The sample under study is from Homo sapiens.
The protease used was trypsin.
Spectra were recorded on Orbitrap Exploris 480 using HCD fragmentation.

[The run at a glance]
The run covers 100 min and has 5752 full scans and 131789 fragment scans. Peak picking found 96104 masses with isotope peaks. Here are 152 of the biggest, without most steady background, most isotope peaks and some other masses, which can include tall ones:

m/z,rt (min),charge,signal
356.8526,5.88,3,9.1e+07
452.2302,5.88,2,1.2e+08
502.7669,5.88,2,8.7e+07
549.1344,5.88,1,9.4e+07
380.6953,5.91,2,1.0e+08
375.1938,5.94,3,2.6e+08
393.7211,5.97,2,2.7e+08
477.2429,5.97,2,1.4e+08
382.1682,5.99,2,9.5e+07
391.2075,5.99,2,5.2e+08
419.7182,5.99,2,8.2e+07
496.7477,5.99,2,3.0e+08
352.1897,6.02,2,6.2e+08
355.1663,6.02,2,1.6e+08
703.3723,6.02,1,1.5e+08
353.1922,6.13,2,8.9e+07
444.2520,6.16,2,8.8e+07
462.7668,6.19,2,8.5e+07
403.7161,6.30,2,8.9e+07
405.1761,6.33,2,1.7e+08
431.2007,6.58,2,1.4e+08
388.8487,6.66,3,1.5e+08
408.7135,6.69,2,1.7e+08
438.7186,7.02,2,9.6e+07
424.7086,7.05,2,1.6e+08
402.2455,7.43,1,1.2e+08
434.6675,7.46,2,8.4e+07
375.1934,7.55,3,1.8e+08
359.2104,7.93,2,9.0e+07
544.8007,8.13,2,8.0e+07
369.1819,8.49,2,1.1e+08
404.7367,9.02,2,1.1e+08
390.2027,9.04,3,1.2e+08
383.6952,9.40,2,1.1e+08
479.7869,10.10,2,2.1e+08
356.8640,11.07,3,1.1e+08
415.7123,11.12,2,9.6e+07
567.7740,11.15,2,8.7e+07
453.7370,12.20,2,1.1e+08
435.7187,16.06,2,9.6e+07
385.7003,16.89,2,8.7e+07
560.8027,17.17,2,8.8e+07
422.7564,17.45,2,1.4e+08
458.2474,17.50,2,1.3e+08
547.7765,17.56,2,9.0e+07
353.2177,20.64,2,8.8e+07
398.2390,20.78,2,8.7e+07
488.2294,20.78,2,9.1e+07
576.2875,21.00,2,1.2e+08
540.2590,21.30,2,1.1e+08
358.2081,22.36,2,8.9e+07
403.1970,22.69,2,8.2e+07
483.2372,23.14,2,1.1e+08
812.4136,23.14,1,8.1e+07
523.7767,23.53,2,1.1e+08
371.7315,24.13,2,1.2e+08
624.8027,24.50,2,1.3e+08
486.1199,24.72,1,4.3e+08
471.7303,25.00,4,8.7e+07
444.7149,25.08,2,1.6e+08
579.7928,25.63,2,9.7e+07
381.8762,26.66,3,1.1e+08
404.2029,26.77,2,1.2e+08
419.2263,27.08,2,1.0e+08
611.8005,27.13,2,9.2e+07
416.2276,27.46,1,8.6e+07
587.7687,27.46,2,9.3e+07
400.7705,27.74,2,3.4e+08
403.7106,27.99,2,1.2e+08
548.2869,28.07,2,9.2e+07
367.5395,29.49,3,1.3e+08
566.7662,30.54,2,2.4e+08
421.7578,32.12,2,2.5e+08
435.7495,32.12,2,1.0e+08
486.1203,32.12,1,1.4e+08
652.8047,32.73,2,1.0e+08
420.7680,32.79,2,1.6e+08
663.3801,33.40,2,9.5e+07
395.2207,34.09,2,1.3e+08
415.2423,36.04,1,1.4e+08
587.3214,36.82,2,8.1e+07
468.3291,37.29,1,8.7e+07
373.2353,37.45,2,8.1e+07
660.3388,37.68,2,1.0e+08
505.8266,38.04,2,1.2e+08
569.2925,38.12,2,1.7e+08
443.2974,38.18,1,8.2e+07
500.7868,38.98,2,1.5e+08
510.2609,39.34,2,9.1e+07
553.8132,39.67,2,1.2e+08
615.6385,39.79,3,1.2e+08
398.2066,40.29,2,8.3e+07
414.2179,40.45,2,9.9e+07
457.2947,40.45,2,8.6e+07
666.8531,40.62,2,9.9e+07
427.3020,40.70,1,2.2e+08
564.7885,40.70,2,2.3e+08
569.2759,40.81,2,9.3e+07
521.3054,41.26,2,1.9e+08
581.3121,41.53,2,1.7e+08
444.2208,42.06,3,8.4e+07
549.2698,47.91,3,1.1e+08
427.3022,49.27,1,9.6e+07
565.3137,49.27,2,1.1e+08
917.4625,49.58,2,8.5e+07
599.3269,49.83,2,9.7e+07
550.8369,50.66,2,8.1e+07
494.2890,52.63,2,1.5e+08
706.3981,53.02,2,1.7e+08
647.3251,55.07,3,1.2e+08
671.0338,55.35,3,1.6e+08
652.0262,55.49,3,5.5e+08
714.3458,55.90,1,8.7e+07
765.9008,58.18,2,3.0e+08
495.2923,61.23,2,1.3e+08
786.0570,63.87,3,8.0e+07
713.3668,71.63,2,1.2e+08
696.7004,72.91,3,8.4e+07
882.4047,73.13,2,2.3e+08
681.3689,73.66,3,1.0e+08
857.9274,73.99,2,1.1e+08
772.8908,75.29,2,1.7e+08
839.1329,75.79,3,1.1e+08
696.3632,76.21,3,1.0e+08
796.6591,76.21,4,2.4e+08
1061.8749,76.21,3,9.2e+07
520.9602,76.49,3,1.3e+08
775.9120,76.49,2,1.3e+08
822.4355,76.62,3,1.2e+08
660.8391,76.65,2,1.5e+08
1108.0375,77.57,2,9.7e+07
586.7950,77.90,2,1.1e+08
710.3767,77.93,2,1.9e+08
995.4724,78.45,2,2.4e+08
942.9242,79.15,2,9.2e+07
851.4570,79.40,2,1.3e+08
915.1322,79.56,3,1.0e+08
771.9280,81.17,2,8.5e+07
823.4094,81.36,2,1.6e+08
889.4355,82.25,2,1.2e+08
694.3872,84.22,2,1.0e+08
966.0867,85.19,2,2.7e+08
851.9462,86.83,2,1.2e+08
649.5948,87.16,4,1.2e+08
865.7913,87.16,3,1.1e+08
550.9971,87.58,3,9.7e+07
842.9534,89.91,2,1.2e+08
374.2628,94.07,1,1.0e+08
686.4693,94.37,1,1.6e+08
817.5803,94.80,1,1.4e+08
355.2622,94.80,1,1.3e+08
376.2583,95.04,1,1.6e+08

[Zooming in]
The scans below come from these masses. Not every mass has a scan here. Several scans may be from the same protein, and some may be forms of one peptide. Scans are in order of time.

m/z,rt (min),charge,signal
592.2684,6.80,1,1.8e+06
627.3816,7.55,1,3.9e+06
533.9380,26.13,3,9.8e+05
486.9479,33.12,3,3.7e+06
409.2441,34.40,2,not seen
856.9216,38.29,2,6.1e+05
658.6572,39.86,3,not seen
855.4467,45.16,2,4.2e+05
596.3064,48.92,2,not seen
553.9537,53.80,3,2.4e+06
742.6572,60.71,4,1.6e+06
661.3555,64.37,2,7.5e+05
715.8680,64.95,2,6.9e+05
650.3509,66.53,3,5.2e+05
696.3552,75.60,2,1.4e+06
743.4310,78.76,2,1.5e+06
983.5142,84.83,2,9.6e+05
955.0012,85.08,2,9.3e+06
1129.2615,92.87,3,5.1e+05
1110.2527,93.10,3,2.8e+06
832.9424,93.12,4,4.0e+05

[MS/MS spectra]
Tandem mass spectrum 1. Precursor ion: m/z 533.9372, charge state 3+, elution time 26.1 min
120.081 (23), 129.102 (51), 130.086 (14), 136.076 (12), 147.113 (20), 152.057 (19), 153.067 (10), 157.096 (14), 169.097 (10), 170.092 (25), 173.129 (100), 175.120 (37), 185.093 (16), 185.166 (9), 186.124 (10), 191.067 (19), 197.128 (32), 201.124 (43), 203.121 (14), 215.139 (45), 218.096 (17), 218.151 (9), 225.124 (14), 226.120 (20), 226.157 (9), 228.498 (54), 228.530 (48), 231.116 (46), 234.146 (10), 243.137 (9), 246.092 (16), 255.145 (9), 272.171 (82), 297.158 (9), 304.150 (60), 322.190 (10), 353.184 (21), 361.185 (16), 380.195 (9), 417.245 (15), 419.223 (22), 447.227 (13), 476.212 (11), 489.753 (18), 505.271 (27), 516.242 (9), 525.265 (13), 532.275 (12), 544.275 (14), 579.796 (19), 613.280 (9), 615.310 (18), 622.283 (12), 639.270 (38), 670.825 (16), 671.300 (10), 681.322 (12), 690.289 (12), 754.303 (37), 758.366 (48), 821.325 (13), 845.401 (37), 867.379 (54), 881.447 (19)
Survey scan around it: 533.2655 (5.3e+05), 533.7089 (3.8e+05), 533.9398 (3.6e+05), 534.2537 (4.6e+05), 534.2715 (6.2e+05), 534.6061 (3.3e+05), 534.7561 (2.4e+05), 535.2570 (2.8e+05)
Match: ELQAAGK[+57.0215]SPEDLER
Estimated confidence: moderate, 75%
Not ruled out: something else [very weak, 25%]
From: Glucose-6-phosphate isomerase (GPI, P06744), if the peptide is right
Annotation: y1 = 175.120 | y3 = 417.245 | y4 = 532.275 | y6 = 758.366 | y7 = 845.401 | y9^2 = 544.275 | y10^2 = 579.796 | y11^2 = 615.310 | b2 = 243.137 | y12-NH3^2 = 670.825 | b2-H2O = 225.124 | b3-H2O = 353.184 | a2 = 215.139

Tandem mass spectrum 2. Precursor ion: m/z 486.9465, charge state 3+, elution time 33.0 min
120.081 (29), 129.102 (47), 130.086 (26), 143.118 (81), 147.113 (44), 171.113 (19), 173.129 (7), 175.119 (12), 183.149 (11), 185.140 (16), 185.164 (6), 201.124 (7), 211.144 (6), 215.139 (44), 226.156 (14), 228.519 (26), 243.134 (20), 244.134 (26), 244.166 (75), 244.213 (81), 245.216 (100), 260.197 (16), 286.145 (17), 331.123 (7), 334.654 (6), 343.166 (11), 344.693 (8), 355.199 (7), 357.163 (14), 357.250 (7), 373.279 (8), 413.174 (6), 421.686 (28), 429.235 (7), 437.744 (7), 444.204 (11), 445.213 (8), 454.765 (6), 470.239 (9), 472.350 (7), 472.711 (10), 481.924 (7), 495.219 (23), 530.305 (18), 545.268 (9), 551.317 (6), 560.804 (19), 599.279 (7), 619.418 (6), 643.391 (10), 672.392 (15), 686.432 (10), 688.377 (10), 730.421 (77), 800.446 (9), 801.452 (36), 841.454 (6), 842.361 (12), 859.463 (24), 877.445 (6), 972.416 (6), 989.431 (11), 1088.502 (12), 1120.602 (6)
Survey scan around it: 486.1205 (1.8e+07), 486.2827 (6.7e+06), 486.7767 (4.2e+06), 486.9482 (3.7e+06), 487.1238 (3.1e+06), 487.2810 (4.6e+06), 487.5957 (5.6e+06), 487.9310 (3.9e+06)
Match: KPLPDHVSIVEPK
Estimated confidence: very strong, 99%
From: Small ribosomal subunit protein uS3 (RPS3, P23396)
Annotation: y1 = 147.113 | y2 = 244.166 | y6 = 672.392 | y8^2 = 454.765 | y10 = 1120.602 | y10^2 = 560.804 | b2 = 226.156 | b5 = 551.317 | b6 = 688.377 | b6^2 = 344.693 | b8^2 = 437.744 | y1-H2O = 129.102 | y1-NH3 = 130.086 | y3-H2O = 355.199 | b8-NH3^2 = 429.235

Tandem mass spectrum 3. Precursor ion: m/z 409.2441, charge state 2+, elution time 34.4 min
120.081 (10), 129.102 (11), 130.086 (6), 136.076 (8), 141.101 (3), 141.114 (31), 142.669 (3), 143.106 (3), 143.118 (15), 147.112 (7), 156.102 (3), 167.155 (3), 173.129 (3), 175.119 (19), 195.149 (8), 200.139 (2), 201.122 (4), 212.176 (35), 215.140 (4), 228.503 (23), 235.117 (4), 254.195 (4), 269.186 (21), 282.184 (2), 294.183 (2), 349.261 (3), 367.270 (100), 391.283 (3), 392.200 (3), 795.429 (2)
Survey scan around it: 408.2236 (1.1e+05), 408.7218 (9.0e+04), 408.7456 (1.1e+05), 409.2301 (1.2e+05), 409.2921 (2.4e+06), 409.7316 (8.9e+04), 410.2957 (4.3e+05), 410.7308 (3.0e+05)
Match: no reliable match

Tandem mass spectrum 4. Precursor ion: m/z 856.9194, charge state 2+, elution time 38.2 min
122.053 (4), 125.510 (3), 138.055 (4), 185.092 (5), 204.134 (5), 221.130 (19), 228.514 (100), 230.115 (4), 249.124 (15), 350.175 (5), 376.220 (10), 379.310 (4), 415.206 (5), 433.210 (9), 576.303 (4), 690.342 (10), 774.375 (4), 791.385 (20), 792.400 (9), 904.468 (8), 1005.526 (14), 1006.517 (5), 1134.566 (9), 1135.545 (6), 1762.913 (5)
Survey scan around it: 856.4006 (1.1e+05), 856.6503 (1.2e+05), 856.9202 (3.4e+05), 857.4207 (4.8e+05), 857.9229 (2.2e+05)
Match: no confident match

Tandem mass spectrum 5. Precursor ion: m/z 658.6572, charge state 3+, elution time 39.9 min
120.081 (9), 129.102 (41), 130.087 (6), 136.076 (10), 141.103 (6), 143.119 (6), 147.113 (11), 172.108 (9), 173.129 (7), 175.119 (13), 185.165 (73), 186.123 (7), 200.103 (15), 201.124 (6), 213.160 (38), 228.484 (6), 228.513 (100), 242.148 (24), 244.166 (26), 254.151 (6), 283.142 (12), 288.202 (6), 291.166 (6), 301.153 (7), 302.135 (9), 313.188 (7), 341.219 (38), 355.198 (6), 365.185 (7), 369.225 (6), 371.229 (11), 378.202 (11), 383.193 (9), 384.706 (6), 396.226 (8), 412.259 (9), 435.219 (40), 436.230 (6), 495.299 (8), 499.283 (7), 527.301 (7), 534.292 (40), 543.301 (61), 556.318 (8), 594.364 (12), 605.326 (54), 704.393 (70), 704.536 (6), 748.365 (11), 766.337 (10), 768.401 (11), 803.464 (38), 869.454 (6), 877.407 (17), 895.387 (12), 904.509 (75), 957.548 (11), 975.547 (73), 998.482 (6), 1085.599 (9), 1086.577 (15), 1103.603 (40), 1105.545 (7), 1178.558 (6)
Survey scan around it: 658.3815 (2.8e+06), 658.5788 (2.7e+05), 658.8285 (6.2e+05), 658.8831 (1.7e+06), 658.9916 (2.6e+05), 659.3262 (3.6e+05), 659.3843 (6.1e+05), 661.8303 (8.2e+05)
Match: RSFEVEEVETPNSTPPR
Estimated confidence: strong, 90%
From: Septin-9 (SEPTIN9, Q9UHD8)
Annotation: y1 = 175.119 | y3 = 369.225 | y7 = 768.401 | y7^2 = 384.706 | y8 = 869.454 | y9 = 998.482 | b6 = 748.365 | b7 = 877.407 | imm F = 120.081
Further peaks fit a co-eluting peptide: VLQATVVAVGSGSK/2 at m/z 658.38, with y1 = 147.113 | b2 = 213.160 | y3 = 291.166 | b3 = 341.219 | y4 = 378.202 | b4 = 412.259 | y5 = 435.219 | y6 = 534.292 | y7 = 605.326 | y8 = 704.393 | y9 = 803.464 | y10 = 904.509 | y11 = 975.547 | y12 = 1103.603

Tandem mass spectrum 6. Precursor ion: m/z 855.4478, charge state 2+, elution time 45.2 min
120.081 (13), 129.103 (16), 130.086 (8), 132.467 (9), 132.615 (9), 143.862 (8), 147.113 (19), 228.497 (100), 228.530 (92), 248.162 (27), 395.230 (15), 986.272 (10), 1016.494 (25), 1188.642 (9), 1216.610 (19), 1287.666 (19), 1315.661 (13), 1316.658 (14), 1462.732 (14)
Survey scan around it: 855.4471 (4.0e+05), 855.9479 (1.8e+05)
Match: VFEGNRPTN[+0.9840]SIVFTK
Estimated confidence: very weak, 25%
Not ruled out: VFEGN[+0.9840]RPTNSIVFTK [very weak, 10%]; something else [moderate, 65%]
From: Glucose-6-phosphate isomerase (GPI, P06744), if the peptide is right
Annotation, taking the likeliest candidate: y1 = 147.113 | y2 = 248.162 | y3 = 395.230 | b9 = 1016.494 | b11 = 1216.610 | b12 = 1315.661 | b13 = 1462.732 | y1-H2O = 129.103 | y1-NH3 = 130.086 | a12 = 1287.666 | imm F = 120.081 | b12+i = 1316.658

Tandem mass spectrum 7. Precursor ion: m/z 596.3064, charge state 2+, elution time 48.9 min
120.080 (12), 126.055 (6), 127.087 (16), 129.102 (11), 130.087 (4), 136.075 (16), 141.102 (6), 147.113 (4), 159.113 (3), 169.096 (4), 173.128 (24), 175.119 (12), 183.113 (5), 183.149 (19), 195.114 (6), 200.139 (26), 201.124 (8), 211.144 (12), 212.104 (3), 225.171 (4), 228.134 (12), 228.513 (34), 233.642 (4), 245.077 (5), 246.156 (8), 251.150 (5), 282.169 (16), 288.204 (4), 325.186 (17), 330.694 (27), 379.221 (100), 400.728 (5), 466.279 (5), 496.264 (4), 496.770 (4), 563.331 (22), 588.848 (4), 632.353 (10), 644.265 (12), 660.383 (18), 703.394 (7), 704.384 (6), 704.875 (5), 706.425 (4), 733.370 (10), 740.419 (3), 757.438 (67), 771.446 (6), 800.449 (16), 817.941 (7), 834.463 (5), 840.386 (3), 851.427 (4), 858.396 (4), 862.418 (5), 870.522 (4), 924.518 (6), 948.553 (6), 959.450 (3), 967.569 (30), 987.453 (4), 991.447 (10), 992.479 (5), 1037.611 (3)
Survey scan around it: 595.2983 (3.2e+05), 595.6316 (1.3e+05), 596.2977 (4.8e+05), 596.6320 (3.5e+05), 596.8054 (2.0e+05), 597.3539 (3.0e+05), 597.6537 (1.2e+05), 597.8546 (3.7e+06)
Match: SIC[+57.0215]QAILDSGK
Estimated confidence: moderate, 75%
Not ruled out: M[+15.9949]QRGAALC[+57.0215]LR [very weak, 5%]; something else [very weak, 20%]
From: LanC-like protein 3 (LANCL3, Q6ZV70), if the peptide is right
Annotation, taking the likeliest candidate: y1 = 147.113 | y6 = 632.353 | y7 = 703.394 | b2 = 201.124 | y1-H2O = 129.102 | y1-NH3 = 130.087 | b2-H2O = 183.113 | a2 = 173.128

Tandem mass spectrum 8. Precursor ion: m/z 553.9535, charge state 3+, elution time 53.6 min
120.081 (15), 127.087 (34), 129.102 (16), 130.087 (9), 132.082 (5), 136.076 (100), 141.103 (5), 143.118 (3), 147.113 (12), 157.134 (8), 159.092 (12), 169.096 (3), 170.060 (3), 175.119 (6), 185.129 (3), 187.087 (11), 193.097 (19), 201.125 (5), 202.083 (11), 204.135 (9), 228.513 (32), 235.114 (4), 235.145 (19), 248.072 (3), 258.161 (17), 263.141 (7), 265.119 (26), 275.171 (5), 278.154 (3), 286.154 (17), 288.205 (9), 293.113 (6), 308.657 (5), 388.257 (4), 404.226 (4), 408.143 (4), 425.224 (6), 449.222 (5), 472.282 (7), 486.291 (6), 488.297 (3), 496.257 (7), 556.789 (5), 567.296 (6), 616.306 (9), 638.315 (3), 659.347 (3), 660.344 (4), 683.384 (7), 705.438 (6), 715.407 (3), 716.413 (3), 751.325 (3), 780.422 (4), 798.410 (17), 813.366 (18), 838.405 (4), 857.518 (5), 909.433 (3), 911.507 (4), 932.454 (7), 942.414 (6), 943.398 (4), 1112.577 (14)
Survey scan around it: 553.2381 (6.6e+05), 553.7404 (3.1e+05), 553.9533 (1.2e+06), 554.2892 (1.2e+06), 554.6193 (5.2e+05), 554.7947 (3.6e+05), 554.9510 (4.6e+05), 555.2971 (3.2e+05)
Match: not identified

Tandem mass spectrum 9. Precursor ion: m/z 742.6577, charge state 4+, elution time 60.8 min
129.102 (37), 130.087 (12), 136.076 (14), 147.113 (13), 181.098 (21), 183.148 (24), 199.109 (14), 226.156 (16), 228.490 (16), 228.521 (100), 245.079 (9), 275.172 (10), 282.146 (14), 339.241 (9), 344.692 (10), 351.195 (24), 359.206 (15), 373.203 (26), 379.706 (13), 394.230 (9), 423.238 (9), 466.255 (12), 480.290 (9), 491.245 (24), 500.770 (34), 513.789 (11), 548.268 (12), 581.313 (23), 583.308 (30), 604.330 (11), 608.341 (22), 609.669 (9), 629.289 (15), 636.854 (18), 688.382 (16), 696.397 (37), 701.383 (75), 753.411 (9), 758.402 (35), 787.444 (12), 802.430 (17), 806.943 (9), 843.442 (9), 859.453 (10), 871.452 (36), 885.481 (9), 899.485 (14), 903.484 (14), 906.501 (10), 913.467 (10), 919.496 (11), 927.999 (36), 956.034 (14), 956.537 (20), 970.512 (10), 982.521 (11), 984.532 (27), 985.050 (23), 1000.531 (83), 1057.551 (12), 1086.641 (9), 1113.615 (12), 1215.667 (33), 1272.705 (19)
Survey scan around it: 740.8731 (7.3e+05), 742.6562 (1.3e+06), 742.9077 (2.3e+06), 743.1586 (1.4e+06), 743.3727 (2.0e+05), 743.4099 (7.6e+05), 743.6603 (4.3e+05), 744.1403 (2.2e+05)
Match: unassigned

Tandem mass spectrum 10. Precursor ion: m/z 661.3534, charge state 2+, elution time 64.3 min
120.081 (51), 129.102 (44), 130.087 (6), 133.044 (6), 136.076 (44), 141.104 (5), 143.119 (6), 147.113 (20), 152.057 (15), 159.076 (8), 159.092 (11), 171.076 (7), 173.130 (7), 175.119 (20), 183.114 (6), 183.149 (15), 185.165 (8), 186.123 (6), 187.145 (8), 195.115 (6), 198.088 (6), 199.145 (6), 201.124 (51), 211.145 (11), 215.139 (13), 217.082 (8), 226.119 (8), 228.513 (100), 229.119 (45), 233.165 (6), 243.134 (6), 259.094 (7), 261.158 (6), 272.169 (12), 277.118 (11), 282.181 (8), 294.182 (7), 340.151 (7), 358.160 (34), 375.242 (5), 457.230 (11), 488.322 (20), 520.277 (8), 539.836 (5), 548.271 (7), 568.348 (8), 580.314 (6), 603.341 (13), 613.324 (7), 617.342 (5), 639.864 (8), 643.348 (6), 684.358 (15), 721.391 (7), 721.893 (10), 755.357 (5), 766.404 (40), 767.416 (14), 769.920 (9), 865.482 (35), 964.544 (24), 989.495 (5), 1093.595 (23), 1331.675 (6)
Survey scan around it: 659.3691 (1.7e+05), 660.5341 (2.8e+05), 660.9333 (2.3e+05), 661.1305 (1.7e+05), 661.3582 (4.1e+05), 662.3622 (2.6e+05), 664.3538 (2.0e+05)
Match: VEEVVYDLSIR
Estimated confidence: very strong, 99%
From: Translin (TSN, Q15631)
Annotation: y1 = 175.119 | y3 = 375.242 | y4 = 488.322 | y5 = 603.341 | y6 = 766.404 | y7 = 865.482 | y8 = 964.544 | y9 = 1093.595 | b2 = 229.119 | b3 = 358.160 | b4 = 457.230 | b3-H2O = 340.151 | a2 = 201.124 | imm Y = 136.076

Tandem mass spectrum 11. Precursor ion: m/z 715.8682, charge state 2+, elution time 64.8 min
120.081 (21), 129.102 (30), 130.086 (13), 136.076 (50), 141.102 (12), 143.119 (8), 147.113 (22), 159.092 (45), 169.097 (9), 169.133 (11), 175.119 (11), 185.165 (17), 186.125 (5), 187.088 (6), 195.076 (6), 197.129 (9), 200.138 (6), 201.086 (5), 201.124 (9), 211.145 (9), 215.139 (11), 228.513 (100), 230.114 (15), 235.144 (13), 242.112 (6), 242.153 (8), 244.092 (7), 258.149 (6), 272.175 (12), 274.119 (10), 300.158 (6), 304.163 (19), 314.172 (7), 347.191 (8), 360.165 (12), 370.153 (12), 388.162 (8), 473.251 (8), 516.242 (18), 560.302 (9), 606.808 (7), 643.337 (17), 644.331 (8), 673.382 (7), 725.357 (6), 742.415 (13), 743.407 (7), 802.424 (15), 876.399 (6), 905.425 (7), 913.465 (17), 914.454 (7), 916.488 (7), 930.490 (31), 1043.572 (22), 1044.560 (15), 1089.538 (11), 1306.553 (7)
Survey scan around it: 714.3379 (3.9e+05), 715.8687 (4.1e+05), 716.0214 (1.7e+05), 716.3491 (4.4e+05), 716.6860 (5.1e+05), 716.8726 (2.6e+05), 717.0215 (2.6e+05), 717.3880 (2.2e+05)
Match: GGSWIQEINVAEK
Estimated confidence: very strong, 99%
From: DNA-dependent protein kinase catalytic subunit (PRKDC, P78527)
Annotation: y1 = 147.113 | y3 = 347.191 | y5 = 560.302 | y6 = 673.382 | y7 = 802.424 | y8 = 930.490 | y9 = 1043.572 | b4 = 388.162 | y1-H2O = 129.102 | y1-NH3 = 130.086 | y2-H2O = 258.149 | y8-NH3 = 913.465 | y10-NH3^2 = 606.808 | b4-H2O = 370.153 | a4 = 360.165 | imm W = 159.092

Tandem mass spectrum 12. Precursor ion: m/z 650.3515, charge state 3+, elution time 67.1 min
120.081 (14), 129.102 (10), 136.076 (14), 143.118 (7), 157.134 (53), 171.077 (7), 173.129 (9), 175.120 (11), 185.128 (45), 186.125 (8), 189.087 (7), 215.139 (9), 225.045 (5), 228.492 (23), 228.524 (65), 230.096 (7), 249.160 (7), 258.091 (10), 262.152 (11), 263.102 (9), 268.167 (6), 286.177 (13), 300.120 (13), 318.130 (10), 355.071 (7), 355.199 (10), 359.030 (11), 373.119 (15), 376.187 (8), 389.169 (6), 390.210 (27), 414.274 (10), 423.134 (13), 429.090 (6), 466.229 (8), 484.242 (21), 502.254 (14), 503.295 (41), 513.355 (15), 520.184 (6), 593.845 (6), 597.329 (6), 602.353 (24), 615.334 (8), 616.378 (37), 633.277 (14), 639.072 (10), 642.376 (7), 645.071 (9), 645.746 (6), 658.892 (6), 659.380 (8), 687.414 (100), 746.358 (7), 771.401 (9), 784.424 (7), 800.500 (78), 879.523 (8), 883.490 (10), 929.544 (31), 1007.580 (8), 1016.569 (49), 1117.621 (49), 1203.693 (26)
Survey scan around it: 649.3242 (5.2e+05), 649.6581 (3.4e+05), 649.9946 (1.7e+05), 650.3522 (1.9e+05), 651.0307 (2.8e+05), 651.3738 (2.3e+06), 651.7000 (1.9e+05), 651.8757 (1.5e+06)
Match: PC[+57.0215]DFLIPVQTQHPIRK
Estimated confidence: very strong, 99%
From: Glucose-6-phosphate isomerase (GPI, P06744)
Annotation: y4 = 513.355 | y7 = 879.523 | y8 = 1007.580 | y10 = 1203.693 | y10^2 = 602.353 | y11^2 = 658.892 | b2 = 258.091 | b3 = 373.119 | b4 = 520.184 | b5 = 633.277 | b6 = 746.358 | y1-H2O = 129.102 | y10-NH3^2 = 593.845 | a2 = 230.096 | imm F = 120.081

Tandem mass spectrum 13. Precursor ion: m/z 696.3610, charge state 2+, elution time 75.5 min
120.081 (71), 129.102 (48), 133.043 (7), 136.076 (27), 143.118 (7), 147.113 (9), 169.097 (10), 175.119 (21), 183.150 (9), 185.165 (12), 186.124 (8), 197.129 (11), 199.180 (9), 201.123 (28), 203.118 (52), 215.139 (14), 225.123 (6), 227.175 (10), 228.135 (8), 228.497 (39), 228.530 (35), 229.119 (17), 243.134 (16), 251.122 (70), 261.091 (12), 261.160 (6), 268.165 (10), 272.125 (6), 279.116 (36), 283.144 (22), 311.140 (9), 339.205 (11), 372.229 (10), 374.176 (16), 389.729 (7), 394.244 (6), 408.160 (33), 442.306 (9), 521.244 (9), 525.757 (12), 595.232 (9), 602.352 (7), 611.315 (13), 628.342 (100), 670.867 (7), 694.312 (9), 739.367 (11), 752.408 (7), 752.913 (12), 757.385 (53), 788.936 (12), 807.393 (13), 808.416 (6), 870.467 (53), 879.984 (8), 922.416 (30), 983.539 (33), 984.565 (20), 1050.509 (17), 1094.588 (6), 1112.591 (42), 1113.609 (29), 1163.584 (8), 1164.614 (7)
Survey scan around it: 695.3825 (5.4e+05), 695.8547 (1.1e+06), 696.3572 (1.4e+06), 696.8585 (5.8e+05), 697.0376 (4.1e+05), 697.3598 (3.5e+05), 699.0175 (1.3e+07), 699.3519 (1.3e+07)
Match: DILKDLVEMC[+57.0215]R
Estimated confidence: strong, 90%
From: Vacuolar protein sorting-associated protein 35 (VPS35, Q96QK1)
Annotation: y1 = 175.119 | y4 = 595.232 | y5 = 694.312 | y6 = 807.393 | y7 = 922.416 | y8 = 1050.509 | y8^2 = 525.757 | y9 = 1163.584 | b2 = 229.119 | a2 = 201.123 | imm C(cam) = 133.043
Further peaks fit a co-eluting peptide: FMELLEPLNER/2 at m/z 695.86, with b2 = 279.116 | b3 = 408.160 | b4 = 521.244 | y5 = 628.342 | y6 = 757.385 | y7 = 870.467 | y9 = 1112.591

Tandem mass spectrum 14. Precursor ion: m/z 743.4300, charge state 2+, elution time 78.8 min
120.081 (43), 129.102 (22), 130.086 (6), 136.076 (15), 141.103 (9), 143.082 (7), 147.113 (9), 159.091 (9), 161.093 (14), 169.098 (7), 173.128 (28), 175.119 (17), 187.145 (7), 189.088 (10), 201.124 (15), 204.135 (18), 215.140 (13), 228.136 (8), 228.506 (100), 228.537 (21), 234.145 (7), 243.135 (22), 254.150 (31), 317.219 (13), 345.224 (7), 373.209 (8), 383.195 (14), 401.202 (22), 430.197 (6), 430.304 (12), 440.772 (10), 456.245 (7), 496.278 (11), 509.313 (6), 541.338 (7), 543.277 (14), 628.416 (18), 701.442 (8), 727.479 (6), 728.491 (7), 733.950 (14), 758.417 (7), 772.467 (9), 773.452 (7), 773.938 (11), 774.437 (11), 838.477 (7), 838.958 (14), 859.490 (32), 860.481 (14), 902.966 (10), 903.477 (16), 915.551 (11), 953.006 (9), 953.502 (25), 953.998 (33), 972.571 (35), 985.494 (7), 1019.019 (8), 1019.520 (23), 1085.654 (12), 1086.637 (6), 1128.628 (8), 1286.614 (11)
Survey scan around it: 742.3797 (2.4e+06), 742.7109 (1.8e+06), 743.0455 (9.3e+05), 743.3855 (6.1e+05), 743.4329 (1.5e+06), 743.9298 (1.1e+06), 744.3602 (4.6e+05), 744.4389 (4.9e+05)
Match: unknown

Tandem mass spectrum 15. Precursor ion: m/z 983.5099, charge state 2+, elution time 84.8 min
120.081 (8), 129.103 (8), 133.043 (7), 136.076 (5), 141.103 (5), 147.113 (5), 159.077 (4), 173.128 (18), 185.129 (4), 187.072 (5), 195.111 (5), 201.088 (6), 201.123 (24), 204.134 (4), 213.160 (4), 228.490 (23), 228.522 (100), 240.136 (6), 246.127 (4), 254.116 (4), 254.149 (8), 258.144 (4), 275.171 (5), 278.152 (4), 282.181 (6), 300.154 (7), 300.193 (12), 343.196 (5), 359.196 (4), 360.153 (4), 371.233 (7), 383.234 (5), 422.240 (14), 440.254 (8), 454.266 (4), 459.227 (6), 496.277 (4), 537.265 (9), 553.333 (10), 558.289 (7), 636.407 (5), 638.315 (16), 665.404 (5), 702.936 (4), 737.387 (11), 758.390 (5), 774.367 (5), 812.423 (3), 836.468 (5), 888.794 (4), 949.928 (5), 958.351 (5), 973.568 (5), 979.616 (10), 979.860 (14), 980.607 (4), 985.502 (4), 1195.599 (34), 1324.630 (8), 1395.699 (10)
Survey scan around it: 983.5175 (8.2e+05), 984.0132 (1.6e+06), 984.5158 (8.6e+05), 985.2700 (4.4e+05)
Match: not identified

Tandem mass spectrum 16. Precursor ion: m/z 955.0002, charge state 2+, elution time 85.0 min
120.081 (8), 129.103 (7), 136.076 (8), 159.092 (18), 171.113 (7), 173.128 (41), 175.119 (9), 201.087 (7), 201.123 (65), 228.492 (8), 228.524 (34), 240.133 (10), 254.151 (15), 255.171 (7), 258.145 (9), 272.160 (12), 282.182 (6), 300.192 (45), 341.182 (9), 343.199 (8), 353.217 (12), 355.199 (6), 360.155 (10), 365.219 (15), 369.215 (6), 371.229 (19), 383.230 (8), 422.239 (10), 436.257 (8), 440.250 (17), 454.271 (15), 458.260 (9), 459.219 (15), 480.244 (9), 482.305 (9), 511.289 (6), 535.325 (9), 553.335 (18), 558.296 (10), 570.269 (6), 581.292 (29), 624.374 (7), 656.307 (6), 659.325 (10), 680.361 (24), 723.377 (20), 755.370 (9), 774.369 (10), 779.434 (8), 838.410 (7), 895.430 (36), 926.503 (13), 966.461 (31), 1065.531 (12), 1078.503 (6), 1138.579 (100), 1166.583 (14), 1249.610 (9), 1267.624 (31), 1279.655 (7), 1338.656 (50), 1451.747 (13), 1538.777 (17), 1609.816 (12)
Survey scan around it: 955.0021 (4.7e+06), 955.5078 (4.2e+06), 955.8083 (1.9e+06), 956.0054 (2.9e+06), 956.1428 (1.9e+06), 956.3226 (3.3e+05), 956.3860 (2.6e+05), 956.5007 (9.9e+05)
Match: SLVASLAEPDFVVTDFAK
Estimated confidence: very strong, 99%
From: Ubiquitin-like modifier-activating enzyme 1 (UBA1, P22314)
Annotation: y3 = 365.219 | y4 = 480.244 | y5 = 581.292 | y6 = 680.361 | y7 = 779.434 | y8 = 926.503 | y10 = 1138.579 | y11 = 1267.624 | y12 = 1338.656 | y13 = 1451.747 | y14 = 1538.777 | y15 = 1609.816 | b2 = 201.123 | b3 = 300.192 | b4 = 371.229 | b5 = 458.260 | y1-H2O = 129.103 | y11-H2O = 1249.610 | b3-H2O = 282.182 | b4-H2O = 353.217 | b5-H2O = 440.250 | b6-H2O = 553.335 | b7-H2O = 624.374 | a2 = 173.128 | internal-VA = 171.113 | internal-AE = 201.087 | internal-VAS-H2O = 240.133 | internal-ASL-H2O = 254.151 | internal-VAS = 258.145 | internal-ASL = 272.160 | internal-ASLA = 343.199 | internal-PDF = 360.155 | internal-PDFVV = 558.296 | imm F = 120.081

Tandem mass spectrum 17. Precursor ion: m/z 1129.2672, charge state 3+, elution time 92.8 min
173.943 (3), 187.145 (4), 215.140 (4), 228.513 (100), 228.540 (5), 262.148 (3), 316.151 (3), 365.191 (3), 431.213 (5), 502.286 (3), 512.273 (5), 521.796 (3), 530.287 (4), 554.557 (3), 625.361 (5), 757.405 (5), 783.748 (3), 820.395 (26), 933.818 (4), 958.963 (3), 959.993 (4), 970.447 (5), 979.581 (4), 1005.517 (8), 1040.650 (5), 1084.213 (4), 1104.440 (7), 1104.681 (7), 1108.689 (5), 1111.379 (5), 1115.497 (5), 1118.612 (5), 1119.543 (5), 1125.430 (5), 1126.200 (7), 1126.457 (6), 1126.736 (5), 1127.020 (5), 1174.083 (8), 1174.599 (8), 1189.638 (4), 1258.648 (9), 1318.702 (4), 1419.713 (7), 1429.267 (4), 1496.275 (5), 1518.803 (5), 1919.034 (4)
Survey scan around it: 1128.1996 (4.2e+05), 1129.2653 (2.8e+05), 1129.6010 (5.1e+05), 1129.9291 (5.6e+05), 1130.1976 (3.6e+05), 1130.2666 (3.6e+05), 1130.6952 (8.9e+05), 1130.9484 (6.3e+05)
Match: TITDVINIGIGGSDLGPLMVTEALK[+57.0215]PYSSGGPR
Estimated confidence: weak, 40%
Not ruled out: something else [weak, 60%]
From: Glucose-6-phosphate isomerase (GPI, P06744), if the peptide is right
Annotation: y8 = 820.395 | y9 = 1005.517 | y10 = 1118.612 | y11 = 1189.638 | y13 = 1419.713 | y14 = 1518.803 | y25^2 = 1258.648 | b2 = 215.140 | b4 = 431.213 | b5 = 530.287 | b7 = 757.405 | b5-H2O = 512.273 | b6-H2O = 625.361 | a2 = 187.145 | a5 = 502.286 | internal-TDV = 316.151

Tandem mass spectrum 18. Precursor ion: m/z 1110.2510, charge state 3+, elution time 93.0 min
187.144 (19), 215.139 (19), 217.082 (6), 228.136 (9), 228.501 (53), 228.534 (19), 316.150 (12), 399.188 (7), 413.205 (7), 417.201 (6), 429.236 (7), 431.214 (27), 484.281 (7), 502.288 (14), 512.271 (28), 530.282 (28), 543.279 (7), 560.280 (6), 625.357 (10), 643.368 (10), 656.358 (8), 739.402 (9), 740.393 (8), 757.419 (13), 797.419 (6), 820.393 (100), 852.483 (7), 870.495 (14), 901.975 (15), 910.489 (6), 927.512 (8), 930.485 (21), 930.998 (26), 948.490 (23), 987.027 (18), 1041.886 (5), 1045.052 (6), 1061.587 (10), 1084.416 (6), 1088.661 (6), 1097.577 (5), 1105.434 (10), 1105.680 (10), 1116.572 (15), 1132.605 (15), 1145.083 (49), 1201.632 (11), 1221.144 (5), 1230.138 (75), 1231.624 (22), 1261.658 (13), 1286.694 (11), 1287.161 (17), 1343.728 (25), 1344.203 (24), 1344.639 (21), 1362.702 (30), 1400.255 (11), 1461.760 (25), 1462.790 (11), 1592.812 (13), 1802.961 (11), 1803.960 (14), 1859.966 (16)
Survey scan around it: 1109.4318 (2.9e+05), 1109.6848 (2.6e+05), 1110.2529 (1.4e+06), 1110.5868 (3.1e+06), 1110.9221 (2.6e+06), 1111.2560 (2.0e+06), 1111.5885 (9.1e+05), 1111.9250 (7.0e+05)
Match: TITDVINIGIGGSDLGPLMVTEALKPYSSGGPR
Estimated confidence: very strong, 99%
From: Glucose-6-phosphate isomerase (GPI, P06744)
Annotation: y6 = 560.280 | y8 = 820.393 | y9 = 948.490 | y10 = 1061.587 | y11 = 1132.605 | y12 = 1261.658 | y13 = 1362.702 | y14 = 1461.760 | y15 = 1592.812 | y17 = 1802.961 | y17^2 = 901.975 | y18 = 1859.966 | y18^2 = 930.485 | y19^2 = 987.027 | y22^2 = 1116.572 | y23^2 = 1145.083 | y24^2 = 1201.632 | y25^2 = 1230.138 | y26^2 = 1286.694 | y28^2 = 1400.255 | b2 = 215.139 | b4 = 431.214 | b5 = 530.282 | b6 = 643.368 | b7 = 757.419 | b8 = 870.495 | b9 = 927.512 | y25-H2O^2 = 1221.144 | b4-H2O = 413.205 | b5-H2O = 512.271 | b6-H2O = 625.357 | b7-H2O = 739.402 | b7-NH3 = 740.393 | b8-H2O = 852.483 | b9-NH3 = 910.489 | a2 = 187.144 | a5 = 502.288 | internal-TD = 217.082 | internal-IN = 228.136 | internal-TDV = 316.150 | internal-ITDV = 429.236 | y17+i = 1803.960

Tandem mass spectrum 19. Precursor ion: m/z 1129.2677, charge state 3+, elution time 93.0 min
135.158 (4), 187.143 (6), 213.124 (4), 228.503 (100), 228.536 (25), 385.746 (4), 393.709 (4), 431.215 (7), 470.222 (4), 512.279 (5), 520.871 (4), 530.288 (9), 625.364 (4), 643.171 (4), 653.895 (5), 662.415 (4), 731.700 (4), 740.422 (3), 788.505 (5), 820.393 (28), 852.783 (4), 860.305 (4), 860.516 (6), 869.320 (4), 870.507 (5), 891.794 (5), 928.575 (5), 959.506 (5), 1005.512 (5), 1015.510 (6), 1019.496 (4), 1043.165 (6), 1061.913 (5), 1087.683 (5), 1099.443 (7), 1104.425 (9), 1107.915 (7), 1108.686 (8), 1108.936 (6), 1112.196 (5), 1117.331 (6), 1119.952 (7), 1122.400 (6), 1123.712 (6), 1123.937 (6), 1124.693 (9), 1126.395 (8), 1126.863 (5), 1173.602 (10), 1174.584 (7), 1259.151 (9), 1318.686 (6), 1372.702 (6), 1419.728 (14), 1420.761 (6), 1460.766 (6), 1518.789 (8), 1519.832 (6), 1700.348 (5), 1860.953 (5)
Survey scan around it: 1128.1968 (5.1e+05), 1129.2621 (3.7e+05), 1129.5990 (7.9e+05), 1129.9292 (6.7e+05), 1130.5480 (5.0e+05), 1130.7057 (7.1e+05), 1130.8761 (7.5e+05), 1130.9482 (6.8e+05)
Match: TITDVINIGIGGSDLGPLMVTEALK[+57.0215]PYSSGGPR
Estimated confidence: weak, 40%
Not ruled out: something else [weak, 60%]
From: Glucose-6-phosphate isomerase (GPI, P06744), if the peptide is right
Annotation: y8 = 820.393 | y9 = 1005.512 | y12 = 1318.686 | y13 = 1419.728 | y14 = 1518.789 | y23^2 = 1173.602 | b4 = 431.215 | b5 = 530.288 | b8 = 870.507 | b5-H2O = 512.279 | b6-H2O = 625.364 | a2 = 187.143

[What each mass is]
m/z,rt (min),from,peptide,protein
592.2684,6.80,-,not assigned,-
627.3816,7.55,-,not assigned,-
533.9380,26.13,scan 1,ELQAAGK[+57.0215]SPEDLER (uncertain),"GPI, if the peptide is right"
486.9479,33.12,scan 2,KPLPDHVSIVEPK,RPS3
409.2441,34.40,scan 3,not assigned,-
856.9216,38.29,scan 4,not assigned,-
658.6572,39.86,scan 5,RSFEVEEVETPNSTPPR,SEPTIN9
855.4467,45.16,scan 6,VFEGNRPTN[+0.9840]SIVFTK (only a guess),"GPI, if the peptide is right"
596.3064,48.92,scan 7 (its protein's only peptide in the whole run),SIC[+57.0215]QAILDSGK (uncertain),"LANCL3, if the peptide is right (rests on one peptide)"
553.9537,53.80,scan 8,not assigned,-
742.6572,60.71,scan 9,not assigned,-
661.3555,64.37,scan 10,VEEVVYDLSIR,TSN
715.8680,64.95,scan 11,GGSWIQEINVAEK,PRKDC
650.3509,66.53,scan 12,PC[+57.0215]DFLIPVQTQHPIRK,GPI
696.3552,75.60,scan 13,DILKDLVEMC[+57.0215]R,VPS35
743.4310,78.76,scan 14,not assigned,-
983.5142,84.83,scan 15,not assigned,-
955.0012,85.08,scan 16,SLVASLAEPDFVVTDFAK,UBA1
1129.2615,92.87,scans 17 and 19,TITDVINIGIGGSDLGPLMVTEALK[+57.0215]PYSSGGPR (only a guess),"GPI, if the peptide is right"
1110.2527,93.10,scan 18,TITDVINIGIGGSDLGPLMVTEALKPYSSGGPR,GPI
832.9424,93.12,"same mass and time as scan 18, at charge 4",TITDVINIGIGGSDLGPLMVTEALKPYSSGGPR,GPI

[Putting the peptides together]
- Scans 12 and 18: 2 peptides of Glucose-6-phosphate isomerase (GPI, P06744). These scans cover residues 148-180 and 403-418 of its 558 residues. Scans 1, 6, 17 and 19 may belong here too.